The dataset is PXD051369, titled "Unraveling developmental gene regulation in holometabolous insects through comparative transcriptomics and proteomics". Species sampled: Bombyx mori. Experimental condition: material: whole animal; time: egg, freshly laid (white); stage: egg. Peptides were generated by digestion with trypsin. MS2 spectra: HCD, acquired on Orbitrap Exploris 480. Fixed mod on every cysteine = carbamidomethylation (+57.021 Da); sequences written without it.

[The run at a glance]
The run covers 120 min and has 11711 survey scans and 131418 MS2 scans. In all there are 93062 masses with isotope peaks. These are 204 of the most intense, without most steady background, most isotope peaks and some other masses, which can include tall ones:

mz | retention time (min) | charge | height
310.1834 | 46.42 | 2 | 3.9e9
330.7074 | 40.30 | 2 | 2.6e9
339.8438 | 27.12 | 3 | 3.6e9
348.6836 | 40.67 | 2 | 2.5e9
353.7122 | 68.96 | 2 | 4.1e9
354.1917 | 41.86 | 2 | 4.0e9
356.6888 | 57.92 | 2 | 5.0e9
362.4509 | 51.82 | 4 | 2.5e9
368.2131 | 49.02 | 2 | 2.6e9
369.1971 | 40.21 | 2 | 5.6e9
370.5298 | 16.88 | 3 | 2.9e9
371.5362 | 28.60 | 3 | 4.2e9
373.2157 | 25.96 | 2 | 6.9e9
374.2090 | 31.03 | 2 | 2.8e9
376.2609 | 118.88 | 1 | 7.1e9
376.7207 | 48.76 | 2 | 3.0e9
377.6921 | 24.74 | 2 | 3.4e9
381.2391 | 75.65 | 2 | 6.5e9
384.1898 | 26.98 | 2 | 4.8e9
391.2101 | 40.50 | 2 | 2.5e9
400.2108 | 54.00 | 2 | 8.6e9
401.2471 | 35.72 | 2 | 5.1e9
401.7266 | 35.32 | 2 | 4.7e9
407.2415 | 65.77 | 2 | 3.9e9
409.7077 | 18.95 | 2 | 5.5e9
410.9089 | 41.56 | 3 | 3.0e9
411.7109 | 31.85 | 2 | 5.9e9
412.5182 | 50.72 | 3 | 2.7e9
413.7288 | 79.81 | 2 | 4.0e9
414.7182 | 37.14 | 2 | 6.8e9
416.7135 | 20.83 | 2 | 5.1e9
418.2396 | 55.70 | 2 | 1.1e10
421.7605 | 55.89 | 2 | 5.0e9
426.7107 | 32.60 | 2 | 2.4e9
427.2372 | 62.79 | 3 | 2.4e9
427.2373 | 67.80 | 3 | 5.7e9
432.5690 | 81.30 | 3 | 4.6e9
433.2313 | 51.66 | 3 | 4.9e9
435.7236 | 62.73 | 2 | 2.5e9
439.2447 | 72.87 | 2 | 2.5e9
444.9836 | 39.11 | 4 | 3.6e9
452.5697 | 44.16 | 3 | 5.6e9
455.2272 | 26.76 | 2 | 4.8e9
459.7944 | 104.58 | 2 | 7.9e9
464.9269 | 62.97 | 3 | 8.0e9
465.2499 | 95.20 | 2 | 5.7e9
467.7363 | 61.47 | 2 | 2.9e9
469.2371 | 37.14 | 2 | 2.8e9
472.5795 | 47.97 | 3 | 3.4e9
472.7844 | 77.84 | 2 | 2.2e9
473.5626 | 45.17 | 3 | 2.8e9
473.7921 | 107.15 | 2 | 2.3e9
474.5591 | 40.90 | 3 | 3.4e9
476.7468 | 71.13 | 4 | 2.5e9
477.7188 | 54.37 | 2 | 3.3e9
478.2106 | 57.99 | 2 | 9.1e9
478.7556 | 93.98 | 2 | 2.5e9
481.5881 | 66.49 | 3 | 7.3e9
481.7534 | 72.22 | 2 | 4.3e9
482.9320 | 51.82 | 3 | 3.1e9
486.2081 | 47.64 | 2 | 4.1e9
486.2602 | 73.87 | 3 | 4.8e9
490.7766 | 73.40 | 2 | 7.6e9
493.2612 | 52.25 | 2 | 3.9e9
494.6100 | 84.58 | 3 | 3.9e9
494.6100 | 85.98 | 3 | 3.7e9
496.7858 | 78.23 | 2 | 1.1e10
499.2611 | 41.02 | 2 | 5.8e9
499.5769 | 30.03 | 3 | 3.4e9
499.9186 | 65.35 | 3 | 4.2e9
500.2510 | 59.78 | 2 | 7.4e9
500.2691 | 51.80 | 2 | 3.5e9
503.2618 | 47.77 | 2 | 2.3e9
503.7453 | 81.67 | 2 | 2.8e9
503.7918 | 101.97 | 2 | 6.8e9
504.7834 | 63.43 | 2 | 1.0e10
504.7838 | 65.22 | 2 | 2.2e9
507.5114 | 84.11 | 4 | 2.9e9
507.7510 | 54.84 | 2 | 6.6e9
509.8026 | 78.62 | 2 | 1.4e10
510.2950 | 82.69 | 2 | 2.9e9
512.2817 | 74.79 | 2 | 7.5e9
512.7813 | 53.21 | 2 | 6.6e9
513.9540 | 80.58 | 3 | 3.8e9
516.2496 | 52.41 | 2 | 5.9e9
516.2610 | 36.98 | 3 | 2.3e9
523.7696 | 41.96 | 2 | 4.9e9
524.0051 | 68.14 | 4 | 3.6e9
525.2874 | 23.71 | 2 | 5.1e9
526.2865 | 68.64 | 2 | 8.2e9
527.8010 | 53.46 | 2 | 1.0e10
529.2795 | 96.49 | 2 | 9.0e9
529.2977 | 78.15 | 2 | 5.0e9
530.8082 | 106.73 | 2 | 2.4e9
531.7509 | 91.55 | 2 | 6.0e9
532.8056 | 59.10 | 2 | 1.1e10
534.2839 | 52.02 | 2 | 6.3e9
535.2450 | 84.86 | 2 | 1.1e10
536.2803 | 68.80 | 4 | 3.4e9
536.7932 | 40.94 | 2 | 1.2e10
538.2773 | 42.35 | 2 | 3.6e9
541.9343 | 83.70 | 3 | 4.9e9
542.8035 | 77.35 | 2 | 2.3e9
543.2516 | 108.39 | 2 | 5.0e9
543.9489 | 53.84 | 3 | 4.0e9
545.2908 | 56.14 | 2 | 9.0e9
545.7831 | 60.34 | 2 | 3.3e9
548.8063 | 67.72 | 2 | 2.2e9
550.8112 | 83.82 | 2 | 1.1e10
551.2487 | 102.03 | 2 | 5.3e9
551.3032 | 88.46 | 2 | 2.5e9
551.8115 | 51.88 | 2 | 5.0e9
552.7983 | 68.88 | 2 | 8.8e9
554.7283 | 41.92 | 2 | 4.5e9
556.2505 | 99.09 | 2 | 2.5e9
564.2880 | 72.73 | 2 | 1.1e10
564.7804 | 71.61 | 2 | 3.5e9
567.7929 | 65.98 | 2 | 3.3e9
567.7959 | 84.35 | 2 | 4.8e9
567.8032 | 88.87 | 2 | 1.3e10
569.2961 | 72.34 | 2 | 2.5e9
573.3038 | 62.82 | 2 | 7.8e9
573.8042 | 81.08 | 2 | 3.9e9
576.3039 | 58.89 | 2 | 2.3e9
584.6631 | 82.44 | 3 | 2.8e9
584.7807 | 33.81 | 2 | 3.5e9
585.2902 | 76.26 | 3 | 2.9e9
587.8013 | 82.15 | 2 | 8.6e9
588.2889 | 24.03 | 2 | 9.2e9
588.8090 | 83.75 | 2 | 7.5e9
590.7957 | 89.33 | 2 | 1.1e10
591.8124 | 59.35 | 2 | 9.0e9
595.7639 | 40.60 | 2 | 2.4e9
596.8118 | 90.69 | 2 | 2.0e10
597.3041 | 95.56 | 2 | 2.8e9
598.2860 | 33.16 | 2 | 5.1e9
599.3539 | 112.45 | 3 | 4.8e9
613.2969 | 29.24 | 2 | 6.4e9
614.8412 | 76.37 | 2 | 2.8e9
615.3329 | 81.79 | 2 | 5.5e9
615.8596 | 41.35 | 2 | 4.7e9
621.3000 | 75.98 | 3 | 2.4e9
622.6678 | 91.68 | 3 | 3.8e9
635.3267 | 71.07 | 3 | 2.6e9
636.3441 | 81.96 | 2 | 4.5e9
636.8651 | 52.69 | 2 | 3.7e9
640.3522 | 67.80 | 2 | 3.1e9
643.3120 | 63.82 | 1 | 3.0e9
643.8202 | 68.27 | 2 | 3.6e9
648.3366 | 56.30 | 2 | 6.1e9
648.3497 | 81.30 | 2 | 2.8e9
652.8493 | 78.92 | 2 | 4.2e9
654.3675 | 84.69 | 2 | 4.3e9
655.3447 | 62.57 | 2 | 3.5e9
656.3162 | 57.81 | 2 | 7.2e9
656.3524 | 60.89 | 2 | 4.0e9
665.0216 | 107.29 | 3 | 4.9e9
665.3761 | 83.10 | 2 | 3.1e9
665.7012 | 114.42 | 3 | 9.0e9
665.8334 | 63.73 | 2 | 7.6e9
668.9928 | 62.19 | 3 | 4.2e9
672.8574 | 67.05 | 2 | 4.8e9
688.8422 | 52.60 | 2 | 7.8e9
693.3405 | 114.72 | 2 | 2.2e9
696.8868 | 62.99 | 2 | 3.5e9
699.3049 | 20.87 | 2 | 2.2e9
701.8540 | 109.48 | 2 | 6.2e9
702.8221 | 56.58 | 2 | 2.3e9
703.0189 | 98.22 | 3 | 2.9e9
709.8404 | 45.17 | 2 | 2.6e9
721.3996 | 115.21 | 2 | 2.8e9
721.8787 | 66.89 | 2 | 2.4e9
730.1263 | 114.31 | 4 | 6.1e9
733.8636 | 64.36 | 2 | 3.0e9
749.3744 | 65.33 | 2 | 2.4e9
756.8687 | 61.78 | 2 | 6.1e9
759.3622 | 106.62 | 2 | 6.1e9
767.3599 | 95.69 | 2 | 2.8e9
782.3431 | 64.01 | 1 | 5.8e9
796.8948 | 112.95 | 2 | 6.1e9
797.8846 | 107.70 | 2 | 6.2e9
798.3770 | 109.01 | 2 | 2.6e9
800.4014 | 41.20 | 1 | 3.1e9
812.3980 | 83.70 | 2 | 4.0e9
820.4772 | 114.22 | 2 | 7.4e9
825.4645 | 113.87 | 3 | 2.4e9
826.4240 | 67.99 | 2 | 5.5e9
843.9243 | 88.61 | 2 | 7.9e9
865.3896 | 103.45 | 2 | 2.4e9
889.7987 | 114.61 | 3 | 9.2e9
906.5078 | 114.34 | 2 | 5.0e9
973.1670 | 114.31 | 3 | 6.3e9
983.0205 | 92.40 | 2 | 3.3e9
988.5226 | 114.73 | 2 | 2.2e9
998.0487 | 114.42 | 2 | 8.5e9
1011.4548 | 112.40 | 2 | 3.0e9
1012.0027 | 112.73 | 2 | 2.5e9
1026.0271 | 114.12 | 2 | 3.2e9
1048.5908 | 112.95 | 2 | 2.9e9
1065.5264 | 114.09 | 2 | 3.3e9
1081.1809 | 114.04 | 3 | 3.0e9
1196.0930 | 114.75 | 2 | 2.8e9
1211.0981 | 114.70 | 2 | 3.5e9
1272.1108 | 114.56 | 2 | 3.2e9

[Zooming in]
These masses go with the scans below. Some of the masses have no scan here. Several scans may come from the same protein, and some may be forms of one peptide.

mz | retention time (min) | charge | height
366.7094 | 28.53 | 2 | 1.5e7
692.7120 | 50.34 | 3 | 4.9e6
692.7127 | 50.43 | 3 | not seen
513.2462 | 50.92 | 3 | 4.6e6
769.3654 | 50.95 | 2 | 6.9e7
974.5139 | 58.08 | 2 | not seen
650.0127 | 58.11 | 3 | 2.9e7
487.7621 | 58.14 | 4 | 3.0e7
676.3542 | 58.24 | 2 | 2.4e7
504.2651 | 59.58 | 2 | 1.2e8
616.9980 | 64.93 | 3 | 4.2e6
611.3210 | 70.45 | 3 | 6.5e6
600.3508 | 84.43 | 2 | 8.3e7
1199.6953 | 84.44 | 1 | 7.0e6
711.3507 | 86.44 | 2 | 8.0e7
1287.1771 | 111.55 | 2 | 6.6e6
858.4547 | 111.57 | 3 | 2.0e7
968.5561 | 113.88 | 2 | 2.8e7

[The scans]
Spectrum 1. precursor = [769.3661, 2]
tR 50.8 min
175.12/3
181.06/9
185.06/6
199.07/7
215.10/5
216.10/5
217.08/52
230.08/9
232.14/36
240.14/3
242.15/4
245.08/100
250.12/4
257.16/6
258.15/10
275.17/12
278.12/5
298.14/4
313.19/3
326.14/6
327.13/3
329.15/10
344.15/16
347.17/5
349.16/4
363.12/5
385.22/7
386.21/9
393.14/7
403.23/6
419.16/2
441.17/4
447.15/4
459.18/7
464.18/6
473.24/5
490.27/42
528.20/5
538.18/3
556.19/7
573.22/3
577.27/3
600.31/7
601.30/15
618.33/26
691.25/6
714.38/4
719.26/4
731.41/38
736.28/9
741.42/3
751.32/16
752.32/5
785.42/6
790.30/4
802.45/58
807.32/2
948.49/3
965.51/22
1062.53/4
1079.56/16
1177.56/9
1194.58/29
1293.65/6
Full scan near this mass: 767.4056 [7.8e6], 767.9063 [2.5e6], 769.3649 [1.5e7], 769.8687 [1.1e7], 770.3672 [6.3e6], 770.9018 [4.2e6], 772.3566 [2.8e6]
Plausible peptides:
* DEVDNYALQSQQK [0.99]
From: Putative acetyl transferase (Bmat1, C6L8Q2)
Ions assigned: b_2 (245.08), y_7 (802.45), a_2 (217.08), y_4 (490.27), y_6 (731.41), y_10 (1194.58), y_5 (618.33), y_8 (965.51), y_9 (1079.56), b_3 (344.15), y_5-NH3 (601.30), y_2 (275.17), y_2-NH3 (258.15), int. VDN (329.15), b_6 (736.28), int. DN (230.08), y_10-NH3 (1177.56), y_3-NH3 (386.21), int. DNY (393.14), y_5-H2O (600.31), b_4 (459.18), b_5-NH3 (556.19), y_3-H2O (385.22), y_2-H2O (257.16), b_3-H2O (326.14), y_3 (403.23), y_7-NH3 (785.42), y_11 (1293.65), int. QS (216.10), int. VD (215.10), int. NY (278.12), y_4-NH3 (473.24), b_6-NH3 (719.26), y_6-NH3 (714.38), int. NY-CO (250.12), int. LQ (242.15), y_9-NH3 (1062.53), b_7-NH3 (790.30), b_4-H2O (441.17), int. NYA (349.16), int. ALQ (313.19), b_5 (573.22), y_8-NH3 (948.49), b_7 (807.32)

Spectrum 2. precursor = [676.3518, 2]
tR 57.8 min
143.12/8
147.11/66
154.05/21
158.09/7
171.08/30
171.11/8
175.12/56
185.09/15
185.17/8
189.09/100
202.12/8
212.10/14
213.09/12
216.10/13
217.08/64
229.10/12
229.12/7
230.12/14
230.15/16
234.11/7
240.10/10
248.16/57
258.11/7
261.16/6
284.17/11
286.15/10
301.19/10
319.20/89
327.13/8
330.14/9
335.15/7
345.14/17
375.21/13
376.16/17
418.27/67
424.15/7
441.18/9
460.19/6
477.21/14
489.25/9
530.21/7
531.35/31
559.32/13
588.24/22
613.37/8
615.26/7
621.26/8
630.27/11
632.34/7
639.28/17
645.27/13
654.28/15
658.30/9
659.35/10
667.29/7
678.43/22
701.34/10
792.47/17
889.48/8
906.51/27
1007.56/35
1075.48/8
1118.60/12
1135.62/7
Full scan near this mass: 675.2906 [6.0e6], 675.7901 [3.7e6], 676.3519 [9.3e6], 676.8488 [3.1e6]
Plausible peptides:
* SEQTNNFIVATK [0.99]
From: Stathmin (692907, A0A8R2C7C4)
Ions assigned: a_2 (189.09), y_3 (319.20), y_4 (418.27), y_1 (147.11), b_2 (217.08), y_2 (248.16), y_9 (1007.56), y_5 (531.35), y_8 (906.51), y_6 (678.43), int. NNF (376.16), y_7 (792.47), b_3 (345.14), y_2-H2O (230.15), int. TNNF (477.21), int. NFI (375.21), int. TN (216.10), y_10-NH3 (1118.60), int. NN (229.10), y_3-H2O (301.19), int. EQ-H2O (240.10), int. TNN (330.14), b_3-H2O (327.13), int. VA (171.11), int. VA-CO (143.12), y_8-NH3 (889.48), int. EQ (258.11), y_10 (1135.62), int. FI (261.16)

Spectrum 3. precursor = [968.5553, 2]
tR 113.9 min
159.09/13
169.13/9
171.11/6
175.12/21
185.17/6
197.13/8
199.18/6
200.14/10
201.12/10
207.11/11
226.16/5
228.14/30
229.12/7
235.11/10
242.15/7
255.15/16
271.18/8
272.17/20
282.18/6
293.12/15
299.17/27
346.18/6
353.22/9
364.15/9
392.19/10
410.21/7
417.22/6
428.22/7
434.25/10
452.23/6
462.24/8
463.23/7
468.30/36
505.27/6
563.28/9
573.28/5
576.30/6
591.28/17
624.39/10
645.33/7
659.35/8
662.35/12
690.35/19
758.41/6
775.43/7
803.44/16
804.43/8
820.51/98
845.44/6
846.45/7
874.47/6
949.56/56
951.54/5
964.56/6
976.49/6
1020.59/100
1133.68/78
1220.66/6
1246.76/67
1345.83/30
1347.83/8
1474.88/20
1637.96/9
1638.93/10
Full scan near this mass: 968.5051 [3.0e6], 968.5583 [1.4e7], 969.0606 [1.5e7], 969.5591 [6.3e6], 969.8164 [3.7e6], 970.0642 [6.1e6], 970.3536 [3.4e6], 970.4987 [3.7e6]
Plausible peptides:
* GGLAYEVILAEPVGVPVPR [0.99]
From: Stathmin (692907, A0A8R2C7C4)
Ions assigned: y_10 (1020.59), y_8 (820.51), y_11 (1133.68), y_12 (1246.76), y_9 (949.56), y_4 (468.30), b_3 (228.14), y_13 (1345.83), b_4 (299.17), y_1 (175.12), y_14 (1474.88), y_2 (272.17), b_7 (690.35), b_6 (591.28), b_8 (803.44), y_2-NH3 (255.15), int. YE (293.12), a_7 (662.35), int. AY-CO (207.11), y_6 (624.39), a_3 (200.14), int. EV-CO (201.12), int. YEV (392.19), int. AY (235.11), a_5 (434.25), int. PVGV (353.22), int. AYE (364.15), a_6 (563.28), int. PV-CO (169.13), int. PV (197.13), a_4 (271.18), b_5 (462.24), int. GLA (242.15), int. EV (229.12), int. YEVI (505.27), int. GL (171.11), b_6-H2O (573.28)

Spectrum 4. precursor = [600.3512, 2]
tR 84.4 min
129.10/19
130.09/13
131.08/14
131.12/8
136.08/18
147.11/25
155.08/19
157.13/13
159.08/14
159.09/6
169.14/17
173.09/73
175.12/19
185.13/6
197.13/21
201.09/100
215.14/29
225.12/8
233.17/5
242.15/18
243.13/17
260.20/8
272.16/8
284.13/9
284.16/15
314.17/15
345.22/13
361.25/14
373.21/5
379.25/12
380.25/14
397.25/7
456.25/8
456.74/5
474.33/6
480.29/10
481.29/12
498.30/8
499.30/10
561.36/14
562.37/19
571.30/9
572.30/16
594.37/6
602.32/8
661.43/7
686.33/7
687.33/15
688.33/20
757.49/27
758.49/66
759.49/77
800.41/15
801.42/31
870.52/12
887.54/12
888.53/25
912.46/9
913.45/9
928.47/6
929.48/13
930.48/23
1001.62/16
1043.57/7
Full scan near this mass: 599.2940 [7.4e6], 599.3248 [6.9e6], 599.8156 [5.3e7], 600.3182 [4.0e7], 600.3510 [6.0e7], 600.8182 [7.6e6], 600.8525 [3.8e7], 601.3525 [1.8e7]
Plausible peptides:
* AEIEPVSLTIK [0.99]
From: Putative acetyl transferase (Bmat1, C6L8Q2)
Ions assigned: b_2 (201.09), a_2 (173.09), y_7 (757.49), y_1 (147.11), y_1-H2O (129.10), int. PVS (284.16), b_3 (314.17), y_5 (561.36), y_3 (361.25), y_1-NH3 (130.09), y_7^2 (379.25), int. PVSLT (498.30), y_2 (260.20), int. PVSL (397.25), y_4 (474.33)

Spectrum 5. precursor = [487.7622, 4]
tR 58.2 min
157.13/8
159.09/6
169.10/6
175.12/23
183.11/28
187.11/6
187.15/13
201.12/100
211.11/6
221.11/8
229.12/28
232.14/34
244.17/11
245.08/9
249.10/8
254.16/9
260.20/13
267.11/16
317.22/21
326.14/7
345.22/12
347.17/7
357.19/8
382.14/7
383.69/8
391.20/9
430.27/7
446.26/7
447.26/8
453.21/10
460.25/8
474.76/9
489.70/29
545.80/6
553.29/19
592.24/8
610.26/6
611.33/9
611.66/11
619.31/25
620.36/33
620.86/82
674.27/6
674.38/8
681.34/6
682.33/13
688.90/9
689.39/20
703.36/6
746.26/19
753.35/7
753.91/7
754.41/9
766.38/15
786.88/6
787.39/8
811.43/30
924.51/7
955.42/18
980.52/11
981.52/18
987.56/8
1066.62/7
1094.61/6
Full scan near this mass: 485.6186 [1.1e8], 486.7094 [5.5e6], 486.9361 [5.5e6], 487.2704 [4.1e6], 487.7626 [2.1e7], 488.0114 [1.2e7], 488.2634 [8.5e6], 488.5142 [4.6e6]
Plausible peptides:
* VEVDEHPRPQTTLEGLK [0.90]
From: Putative acetyl transferase (Bmat1, C6L8Q2)
Ions assigned: a_2 (201.12), y_11^2 (620.36), b_2 (229.12), y_3 (317.22), y_2 (260.20), y_12^2 (688.90), y_4 (446.26), int. DEH (382.14), b_2-H2O (211.11)

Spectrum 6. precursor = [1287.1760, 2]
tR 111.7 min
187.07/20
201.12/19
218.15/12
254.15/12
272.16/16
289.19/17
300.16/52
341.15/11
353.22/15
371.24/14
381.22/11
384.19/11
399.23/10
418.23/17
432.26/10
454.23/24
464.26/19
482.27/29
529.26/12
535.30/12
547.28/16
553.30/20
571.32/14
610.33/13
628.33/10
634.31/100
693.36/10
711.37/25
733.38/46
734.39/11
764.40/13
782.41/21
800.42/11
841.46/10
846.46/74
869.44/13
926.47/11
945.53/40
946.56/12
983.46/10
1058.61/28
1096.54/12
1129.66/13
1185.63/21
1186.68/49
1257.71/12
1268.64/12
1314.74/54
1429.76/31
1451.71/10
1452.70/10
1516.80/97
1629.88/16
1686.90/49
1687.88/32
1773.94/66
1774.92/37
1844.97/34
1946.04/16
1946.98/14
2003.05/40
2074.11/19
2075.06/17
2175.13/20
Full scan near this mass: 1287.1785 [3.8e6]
Plausible peptides:
* EGLVTAGTASGISDGAGALVLVSEEAAK [0.99]
From: Putative acetyl transferase (Bmat1, C6L8Q2)
Ions assigned: y_6 (634.31), y_16 (1516.80), y_8 (846.46), y_19 (1773.94), y_14 (1314.74), b_3 (300.16), y_18 (1686.90), y_12 (1186.68), y_7 (733.38), y_22 (2003.05), y_9 (945.53), y_20 (1844.97), y_15 (1429.76), b_5-H2O (482.27), y_10 (1058.61), b_8-H2O (711.37), y_26-NH3^2 (1185.63), b_9-H2O (782.41), y_24 (2175.13), b_2 (187.07), b_6-H2O (553.30), y_2-NH3 (201.12), y_3 (289.19), y_4 (418.23), y_17 (1629.88), y_5 (547.28), a_3 (272.16), b_10-H2O (869.44), y_11 (1129.66), b_7-H2O (610.33), y_2 (218.15), y_13 (1257.71), b_4-H2O (381.22), b_9 (800.42), b_11-H2O (926.47), b_7 (628.33), b_4 (399.23)

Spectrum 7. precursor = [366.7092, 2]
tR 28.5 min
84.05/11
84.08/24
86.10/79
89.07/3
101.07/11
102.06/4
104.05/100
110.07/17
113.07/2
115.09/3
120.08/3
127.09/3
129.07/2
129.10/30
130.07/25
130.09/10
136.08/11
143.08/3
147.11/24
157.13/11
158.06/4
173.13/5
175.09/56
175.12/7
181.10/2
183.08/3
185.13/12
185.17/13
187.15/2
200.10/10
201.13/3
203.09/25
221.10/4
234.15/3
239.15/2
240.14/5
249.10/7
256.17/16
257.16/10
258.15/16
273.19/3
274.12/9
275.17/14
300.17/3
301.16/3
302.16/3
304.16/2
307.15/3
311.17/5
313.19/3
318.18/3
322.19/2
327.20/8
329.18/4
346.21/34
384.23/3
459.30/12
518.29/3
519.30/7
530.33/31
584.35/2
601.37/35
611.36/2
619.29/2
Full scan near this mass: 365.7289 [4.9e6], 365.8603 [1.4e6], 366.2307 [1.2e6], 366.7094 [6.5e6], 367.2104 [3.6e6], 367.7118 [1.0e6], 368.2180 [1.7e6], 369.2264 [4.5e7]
Plausible peptides:
* MAAIAQK [0.99]
From: Stathmin (692907, A0A8R2C7C4)
Ions assigned: immonium M (104.05), immonium L/I (86.10), a_2 (175.09), y_6 (601.37), y_3 (346.21), y_5 (530.33), y_1-H2O (129.10), b_2 (203.09), immonium K-NH3 (84.08), y_1 (147.11), y_2-NH3 (258.15), int. AAI (256.17), y_2 (275.17), int. AI (185.13), y_4 (459.30), immonium Q (101.07), int. AI-CO (157.13), immonium Q-NH3 (84.05), int. AQ (200.10), y_1-NH3 (130.09), y_2-H2O (257.16), b_3 (274.12), int. AAIA (327.20), y_3-NH3 (329.18), int. IAQ (313.19), int. AA-CO (115.09), int. AA (143.08), int. AIAQ (384.23), y_6-NH3 (584.35)

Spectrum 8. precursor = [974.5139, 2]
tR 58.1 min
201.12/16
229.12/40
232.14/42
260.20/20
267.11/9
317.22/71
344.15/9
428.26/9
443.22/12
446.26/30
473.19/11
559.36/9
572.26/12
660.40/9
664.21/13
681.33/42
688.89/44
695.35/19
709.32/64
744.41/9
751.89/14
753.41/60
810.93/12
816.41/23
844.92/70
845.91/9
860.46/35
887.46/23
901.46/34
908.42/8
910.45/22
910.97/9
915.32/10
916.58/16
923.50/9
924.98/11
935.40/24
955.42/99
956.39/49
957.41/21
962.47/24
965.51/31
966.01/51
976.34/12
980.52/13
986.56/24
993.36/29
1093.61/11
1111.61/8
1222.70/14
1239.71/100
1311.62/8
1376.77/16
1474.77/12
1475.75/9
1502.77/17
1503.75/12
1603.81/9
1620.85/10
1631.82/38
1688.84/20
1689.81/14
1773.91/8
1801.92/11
The same neutral mass as scan 5, in a different charge state and at about the same time. The peaks in common include scan 5's b_2, y_2, y_3, y_4 and y_12^2.
Plausible peptides:
* VEVDEHPRPQTTLEGLK [0.99]
From: Putative acetyl transferase (Bmat1, C6L8Q2)
Ions assigned: y_11 (1239.71), y_3 (317.22), b_15^2 (844.92), b_6 (709.32), y_13^2 (753.41), precursor-NH3^2 (966.01), y_12^2 (688.89), a_6 (681.33), b_2 (229.12), b_14 (1631.82), y_15^2 (860.46), b_16^2 (901.46), precursor-H2O^2 (965.51), y_4 (446.26), y_9 (986.56), b_8 (962.47), b_14^2 (816.41), b_15 (1688.84), y_2 (260.20), b_12^2 (695.35), b_13 (1502.77), a_2 (201.12), y_12 (1376.77), y_11-NH3 (1222.70), b_13^2 (751.89), b_4 (443.22), b_5 (572.26), y_14^2 (810.93), a_13 (1474.77), int. EVDE (473.19), y_16^2 (924.98), b_16 (1801.92), y_14 (1620.85), y_14-NH3 (1603.81), int. EH (267.11), int. EVD (344.15), y_4-H2O (428.26), y_6 (660.40)

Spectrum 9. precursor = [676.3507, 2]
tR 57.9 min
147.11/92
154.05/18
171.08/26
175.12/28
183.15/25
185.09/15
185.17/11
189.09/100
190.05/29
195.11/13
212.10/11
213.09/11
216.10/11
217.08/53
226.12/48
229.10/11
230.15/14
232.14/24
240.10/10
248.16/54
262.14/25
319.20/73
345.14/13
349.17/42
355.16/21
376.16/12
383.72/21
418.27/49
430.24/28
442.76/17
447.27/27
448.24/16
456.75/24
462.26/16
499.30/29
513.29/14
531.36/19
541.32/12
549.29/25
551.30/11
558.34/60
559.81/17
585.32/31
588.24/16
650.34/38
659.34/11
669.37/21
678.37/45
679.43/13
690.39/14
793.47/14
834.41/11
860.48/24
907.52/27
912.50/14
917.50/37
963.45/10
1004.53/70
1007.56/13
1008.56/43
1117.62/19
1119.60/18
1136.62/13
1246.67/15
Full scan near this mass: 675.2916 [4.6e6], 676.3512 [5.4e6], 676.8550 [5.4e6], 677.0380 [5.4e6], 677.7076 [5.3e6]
The same precursor as scan 2 and at about the same time. The peaks in common include scan 2's b_2, b_3, y_1, y_2, y_3, y_4, y_5 and y_9.
Plausible peptides:
* SEQTNNFIVATK [0.99]
From: Stathmin (692907, A0A8R2C7C4)
Ions assigned: a_2 (189.09), y_1 (147.11), y_3 (319.20), y_2 (248.16), b_2 (217.08), y_4 (418.27), y_5 (531.36), y_2-H2O (230.15), b_3 (345.14), y_9 (1007.56), int. NNF (376.16)

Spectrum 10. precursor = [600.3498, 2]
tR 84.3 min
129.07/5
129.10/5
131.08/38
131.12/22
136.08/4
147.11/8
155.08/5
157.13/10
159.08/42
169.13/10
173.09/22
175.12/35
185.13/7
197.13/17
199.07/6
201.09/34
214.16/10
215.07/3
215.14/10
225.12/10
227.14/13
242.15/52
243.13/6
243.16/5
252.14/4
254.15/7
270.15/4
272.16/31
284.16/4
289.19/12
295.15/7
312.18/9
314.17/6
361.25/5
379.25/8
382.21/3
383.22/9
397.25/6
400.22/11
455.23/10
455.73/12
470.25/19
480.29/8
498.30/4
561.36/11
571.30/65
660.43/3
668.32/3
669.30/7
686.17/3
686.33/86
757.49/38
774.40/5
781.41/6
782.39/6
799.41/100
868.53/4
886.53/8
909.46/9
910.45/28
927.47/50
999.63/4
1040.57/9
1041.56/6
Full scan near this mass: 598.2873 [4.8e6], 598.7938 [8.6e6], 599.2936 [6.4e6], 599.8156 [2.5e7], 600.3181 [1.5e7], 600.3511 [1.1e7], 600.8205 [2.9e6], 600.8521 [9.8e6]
The same precursor as scan 4 and at about the same time. The peaks in common include that scan's b_2, b_3, y_1, y_3, y_5, y_7 and y_7^2.
Plausible peptides:
* AEIEPVSLTIK [0.90]
From: Putative acetyl transferase (Bmat1, C6L8Q2)
Ions assigned: y_7 (757.49), b_2 (201.09), a_2 (173.09), y_5 (561.36), y_7^2 (379.25), y_8 (886.53), y_1 (147.11), b_3 (314.17), y_3 (361.25), y_1-H2O (129.10), y_6 (660.43)

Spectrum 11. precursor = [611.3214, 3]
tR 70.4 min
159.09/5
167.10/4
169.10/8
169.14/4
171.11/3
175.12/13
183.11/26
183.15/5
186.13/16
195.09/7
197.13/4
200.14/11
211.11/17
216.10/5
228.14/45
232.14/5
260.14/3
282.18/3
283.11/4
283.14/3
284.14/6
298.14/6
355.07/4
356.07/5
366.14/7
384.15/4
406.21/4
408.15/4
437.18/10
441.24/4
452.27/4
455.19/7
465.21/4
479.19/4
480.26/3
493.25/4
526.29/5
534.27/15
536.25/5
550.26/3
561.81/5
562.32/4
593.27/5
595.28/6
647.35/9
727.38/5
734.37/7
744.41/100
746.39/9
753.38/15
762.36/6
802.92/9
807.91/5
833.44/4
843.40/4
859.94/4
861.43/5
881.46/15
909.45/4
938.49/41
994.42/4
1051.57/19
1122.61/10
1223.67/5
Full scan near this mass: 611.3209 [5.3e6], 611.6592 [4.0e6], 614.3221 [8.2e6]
Plausible peptides:
* LNVN[-17.0265]GGATALGHPLGASGSR [0.65]
From: Putative acetyl transferase (Bmat1, C6L8Q2), if the peptide is right
Ions assigned: y_8 (744.41), b_2 (228.14), y_10 (938.49), y_11 (1051.57), b_2-NH3 (211.11), y_17^2 (753.38), y_9 (881.46), y_6 (534.27), y_1 (175.12), a_2 (200.14), y_12 (1122.61), y_18^2 (802.92), y_7 (647.35), int. GH (195.09), y_13 (1223.67), y_12^2 (561.81), y_11^2 (526.29), int. GAS (216.10), y_8-NH3 (727.38), int. N[-17.0265]GGA (283.11), y_9^2 (441.24), y_4 (406.21), int. GH-CO (167.10), y_19^2 (859.94), int. LG (171.11)

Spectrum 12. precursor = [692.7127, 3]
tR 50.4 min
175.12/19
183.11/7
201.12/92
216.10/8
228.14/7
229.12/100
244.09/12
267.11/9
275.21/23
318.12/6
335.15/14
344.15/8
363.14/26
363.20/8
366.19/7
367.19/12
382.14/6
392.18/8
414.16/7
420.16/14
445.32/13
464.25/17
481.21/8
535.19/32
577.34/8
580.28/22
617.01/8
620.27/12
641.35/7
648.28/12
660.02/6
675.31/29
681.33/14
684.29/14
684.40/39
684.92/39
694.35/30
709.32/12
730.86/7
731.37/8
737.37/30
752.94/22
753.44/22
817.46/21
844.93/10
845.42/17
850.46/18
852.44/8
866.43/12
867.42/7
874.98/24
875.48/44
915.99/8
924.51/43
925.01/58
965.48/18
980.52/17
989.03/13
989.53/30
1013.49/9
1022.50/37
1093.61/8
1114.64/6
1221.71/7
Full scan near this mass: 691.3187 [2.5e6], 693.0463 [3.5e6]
Relative to scan 5, the neutral mass is about 128.10 Da heavier. Shared peaks include scan 5's b_2. Moved by the same mass, divided by the ion's charge: scan 5's y_3 to 445.32 (y_4 here), y_11^2 to 684.40 (y_12^2 here), y_12^2 to 752.94 (y_13^2 here).
Plausible peptides:
* VEVDEHPRPQTTLEGLKK [0.99]
From: Putative acetyl transferase (Bmat1, C6L8Q2)
Ions assigned: b_2 (229.12), a_2 (201.12), y_16^2 iso1 (925.01), y_15^2 iso1 (875.48), y_16^2 (924.51), y_12^2 (684.40), y_15^2 (874.98), y_2 (275.21), y_13^2 iso1 (753.44), y_13^2 (752.94), y_14^2 (817.46), b_15^2 iso1 (845.42), y_17-NH3^2 (980.52), a_6 (681.33), y_4 (445.32), y_17^2 (989.03), b_6 (709.32), b_15^2 (844.93), int. VDEH (481.21), int. EVD (344.15), y_16-NH3^2 (915.99), int. DEH (382.14), y_10 (1114.64)

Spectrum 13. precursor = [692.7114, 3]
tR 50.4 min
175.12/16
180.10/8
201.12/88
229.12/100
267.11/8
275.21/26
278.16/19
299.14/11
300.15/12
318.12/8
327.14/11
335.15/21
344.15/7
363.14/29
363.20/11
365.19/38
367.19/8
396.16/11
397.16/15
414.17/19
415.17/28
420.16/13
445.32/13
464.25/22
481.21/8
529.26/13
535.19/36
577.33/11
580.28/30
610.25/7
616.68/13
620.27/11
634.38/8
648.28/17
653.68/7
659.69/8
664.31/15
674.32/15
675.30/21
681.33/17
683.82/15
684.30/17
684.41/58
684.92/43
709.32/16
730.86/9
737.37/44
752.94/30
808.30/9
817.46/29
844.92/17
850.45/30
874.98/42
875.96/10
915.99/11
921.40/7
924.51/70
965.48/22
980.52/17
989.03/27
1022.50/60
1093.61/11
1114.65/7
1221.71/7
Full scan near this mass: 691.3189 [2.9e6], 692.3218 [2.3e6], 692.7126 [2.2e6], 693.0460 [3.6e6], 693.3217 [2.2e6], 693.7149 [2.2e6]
Same precursor as scan 12 and at about the same time. Shared peaks include scan 12's y_4, y_10, y_12^2, y_13^2, y_14^2, y_15^2, y_16^2 and y_17^2.
Plausible peptides:
* VEVDEHPRPQTTLEGLKK [0.99]
From: Putative acetyl transferase (Bmat1, C6L8Q2)
Ions assigned: b_2 (229.12), a_2 (201.12), y_16^2 (924.51), y_12^2 (684.41), y_15^2 (874.98), y_13^2 (752.94), y_14^2 (817.46), y_17^2 (989.03), y_2 (275.21), a_6 (681.33), y_17-NH3^2 (980.52), b_15^2 (844.92), b_6 (709.32), y_16^3 (616.68), y_4 (445.32), y_16-NH3^2 (915.99), int. VDEH (481.21), y_17^3 (659.69), int. EVD (344.15), y_10 (1114.65)

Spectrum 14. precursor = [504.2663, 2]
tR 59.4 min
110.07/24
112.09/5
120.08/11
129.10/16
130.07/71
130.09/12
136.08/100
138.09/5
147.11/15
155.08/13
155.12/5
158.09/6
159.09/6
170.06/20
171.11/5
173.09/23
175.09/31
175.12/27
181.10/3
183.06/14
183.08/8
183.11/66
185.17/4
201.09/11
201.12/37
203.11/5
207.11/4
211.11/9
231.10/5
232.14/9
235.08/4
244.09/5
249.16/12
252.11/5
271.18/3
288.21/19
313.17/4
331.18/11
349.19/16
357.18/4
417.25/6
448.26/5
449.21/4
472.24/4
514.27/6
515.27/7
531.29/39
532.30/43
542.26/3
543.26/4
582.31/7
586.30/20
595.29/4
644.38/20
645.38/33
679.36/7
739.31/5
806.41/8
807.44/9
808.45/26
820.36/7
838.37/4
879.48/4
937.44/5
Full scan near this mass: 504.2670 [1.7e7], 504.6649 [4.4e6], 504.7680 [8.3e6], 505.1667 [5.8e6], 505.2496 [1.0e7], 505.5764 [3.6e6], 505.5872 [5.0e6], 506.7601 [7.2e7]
Plausible peptides:
* EAYINELR [0.99]
From: Stathmin (692907, A0A8R2C7C4)
Ions assigned: immonium Y (136.08), y_4 (531.29), y_1 (175.12), a_2 (173.09), y_5 (644.38), y_2 (288.21), b_2 (201.09), y_6 (807.44), b_2-H2O (183.08), y_3 (417.25), y_1-NH3 (158.09), y_4-NH3 (514.27), immonium R-NH3 (112.09), int. INE (357.18), y_2-NH3 (271.18)

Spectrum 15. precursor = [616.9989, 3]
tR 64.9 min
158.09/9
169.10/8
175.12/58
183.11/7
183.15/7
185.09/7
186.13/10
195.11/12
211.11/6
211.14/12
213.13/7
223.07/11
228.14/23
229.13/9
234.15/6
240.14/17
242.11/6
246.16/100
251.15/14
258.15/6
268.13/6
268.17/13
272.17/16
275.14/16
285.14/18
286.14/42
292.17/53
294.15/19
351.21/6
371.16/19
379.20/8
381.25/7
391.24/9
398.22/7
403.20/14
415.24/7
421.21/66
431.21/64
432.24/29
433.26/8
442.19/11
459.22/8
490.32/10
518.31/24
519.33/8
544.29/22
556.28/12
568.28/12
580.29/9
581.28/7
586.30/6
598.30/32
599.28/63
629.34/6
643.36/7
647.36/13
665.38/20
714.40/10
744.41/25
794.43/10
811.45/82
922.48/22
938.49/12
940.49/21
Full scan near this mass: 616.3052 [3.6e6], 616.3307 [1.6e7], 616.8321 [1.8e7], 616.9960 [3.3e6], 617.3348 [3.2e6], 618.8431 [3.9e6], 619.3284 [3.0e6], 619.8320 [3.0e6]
Plausible peptides:
* LNVNGGATALGHPLGASGSR [0.90]
From: Putative acetyl transferase (Bmat1, C6L8Q2)
Ions assigned: y_1 (175.12), y_8 (744.41), b_2 (228.14), b_12-H2O^2 (544.29), y_7 (647.36), y_10 (938.49), b_18^2 (794.43), y_1-NH3 (158.09), y_7-H2O (629.34), b_2-NH3 (211.11)

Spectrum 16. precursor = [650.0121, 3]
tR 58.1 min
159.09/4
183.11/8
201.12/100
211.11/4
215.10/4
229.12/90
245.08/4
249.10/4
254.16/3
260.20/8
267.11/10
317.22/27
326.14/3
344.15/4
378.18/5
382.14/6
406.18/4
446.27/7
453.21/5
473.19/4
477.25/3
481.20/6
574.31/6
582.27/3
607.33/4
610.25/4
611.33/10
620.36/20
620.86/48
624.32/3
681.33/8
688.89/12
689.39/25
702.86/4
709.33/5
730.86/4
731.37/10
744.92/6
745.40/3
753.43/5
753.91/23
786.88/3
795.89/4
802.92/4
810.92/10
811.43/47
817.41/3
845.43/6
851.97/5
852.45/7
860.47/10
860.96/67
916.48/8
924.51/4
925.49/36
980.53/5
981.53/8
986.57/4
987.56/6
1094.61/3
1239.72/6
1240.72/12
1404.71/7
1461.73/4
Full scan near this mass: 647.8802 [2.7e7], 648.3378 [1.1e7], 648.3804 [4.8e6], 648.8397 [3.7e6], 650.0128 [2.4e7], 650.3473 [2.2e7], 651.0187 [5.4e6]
The same neutral mass as scan 8, in a different charge state and at about the same time. The peaks in common include that scan's y_2, y_3, y_4, y_9, y_11, y_12^2, y_14^2 and y_15^2.
Plausible peptides:
* VEVDEHPRPQTTLEGLK [0.99]
From: Putative acetyl transferase (Bmat1, C6L8Q2)
Ions assigned: a_2 (201.12), b_2 (229.12), y_3 (317.22), y_11^2 (620.36), y_12^2 (688.89), y_15^2 (860.47), y_14^2 (810.92), y_2 (260.20), y_16-NH3^2 (916.48), a_6 (681.33), y_4 (446.27), int. DEH (382.14), y_11 (1239.72), y_15-NH3^2 (851.97), b_6 (709.33), int. EVD (344.15), int. EVDE (473.19), y_9 (986.57), b_2-H2O (211.11), int. EVD-H2O (326.14)

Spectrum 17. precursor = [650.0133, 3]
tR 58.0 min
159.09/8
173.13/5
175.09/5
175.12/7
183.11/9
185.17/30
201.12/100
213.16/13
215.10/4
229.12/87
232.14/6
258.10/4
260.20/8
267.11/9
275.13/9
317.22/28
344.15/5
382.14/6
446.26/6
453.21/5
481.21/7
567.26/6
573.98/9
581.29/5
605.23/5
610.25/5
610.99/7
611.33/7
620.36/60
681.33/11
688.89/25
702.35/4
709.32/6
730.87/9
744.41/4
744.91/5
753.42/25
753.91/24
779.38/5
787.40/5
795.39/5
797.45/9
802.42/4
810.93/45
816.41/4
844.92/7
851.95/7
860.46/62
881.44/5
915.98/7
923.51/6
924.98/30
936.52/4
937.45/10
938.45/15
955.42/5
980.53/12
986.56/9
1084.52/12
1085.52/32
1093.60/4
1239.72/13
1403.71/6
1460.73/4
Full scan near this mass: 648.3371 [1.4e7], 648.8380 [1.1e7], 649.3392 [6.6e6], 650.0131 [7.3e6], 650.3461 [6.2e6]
Same neutral mass as scan 5, in a different charge state and at about the same time. Recurring here: that scan's b_2, y_2, y_3, y_4, y_11^2 and y_12^2.
Plausible peptides:
* VEVDEHPRPQTTLEGLK [0.99]
From: Putative acetyl transferase (Bmat1, C6L8Q2)
Ions assigned: a_2 (201.12), b_2 (229.12), y_15^2 (860.46), y_11^2 (620.36), y_14^2 (810.93), y_16^2 (924.98), y_3 (317.22), y_12^2 (688.89), y_11 (1239.72), a_6 (681.33), y_15^3 (573.98), y_9 (986.56), int. EH (267.11), y_2 (260.20), int. VDEH (481.21), b_15^2 (844.92), y_15-NH3^2 (851.95), y_16-H2O^2 (915.98), y_4 (446.26), b_6 (709.32), int. DEH (382.14), int. EVD (344.15), y_13-NH3^2 (744.91), y_14-NH3^2 (802.42), y_7-NH3 (744.41), int. VD (215.10), b_14^2 (816.41)

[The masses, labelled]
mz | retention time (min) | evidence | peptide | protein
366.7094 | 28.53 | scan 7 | MAAIAQK | Stathmin (A0A8R2C7C4)
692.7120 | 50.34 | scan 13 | VEVDEHPRPQTTLEGLKK | Bmat1
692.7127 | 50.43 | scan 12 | VEVDEHPRPQTTLEGLKK | Bmat1
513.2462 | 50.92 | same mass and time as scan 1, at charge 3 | DEVDNYALQSQQK | Bmat1
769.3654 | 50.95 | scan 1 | DEVDNYALQSQQK | Bmat1
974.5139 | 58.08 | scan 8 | VEVDEHPRPQTTLEGLK | Bmat1
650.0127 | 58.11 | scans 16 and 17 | VEVDEHPRPQTTLEGLK | Bmat1
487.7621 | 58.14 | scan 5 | VEVDEHPRPQTTLEGLK | Bmat1
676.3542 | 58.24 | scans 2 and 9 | SEQTNNFIVATK | Stathmin (A0A8R2C7C4)
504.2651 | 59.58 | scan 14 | EAYINELR | Stathmin (A0A8R2C7C4)
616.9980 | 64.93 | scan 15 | LNVNGGATALGHPLGASGSR | Bmat1
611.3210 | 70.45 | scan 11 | LNVN[-17.0265]GGATALGHPLGASGSR (uncertain) | Bmat1, if the peptide is right
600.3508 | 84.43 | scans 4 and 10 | AEIEPVSLTIK | Bmat1
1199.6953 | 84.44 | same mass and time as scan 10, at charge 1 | AEIEPVSLTIK | Bmat1
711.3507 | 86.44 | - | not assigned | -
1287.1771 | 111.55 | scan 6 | EGLVTAGTASGISDGAGALVLVSEEAAK | Bmat1
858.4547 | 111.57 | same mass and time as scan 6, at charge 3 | EGLVTAGTASGISDGAGALVLVSEEAAK | Bmat1
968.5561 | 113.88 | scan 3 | GGLAYEVILAEPVGVPVPR | Stathmin (A0A8R2C7C4)

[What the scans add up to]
- Scans 1, 4, 5, 6, 8, 10, 12, 13, 15, 16 and 17: 6 peptides of Putative acetyl transferase (Bmat1, C6L8Q2). These scans cover residues 179-191, 203-213, 219-236, 244-271 and 341-360 of its 396 residues. Scan 11 may belong here too.
- Scans 2, 3, 7, 9 and 14: 4 peptides of Stathmin (692907, A0A8R2C7C4). These scans cover residues 62-80, 113-119, 131-142 and 157-164 of its 335 residues.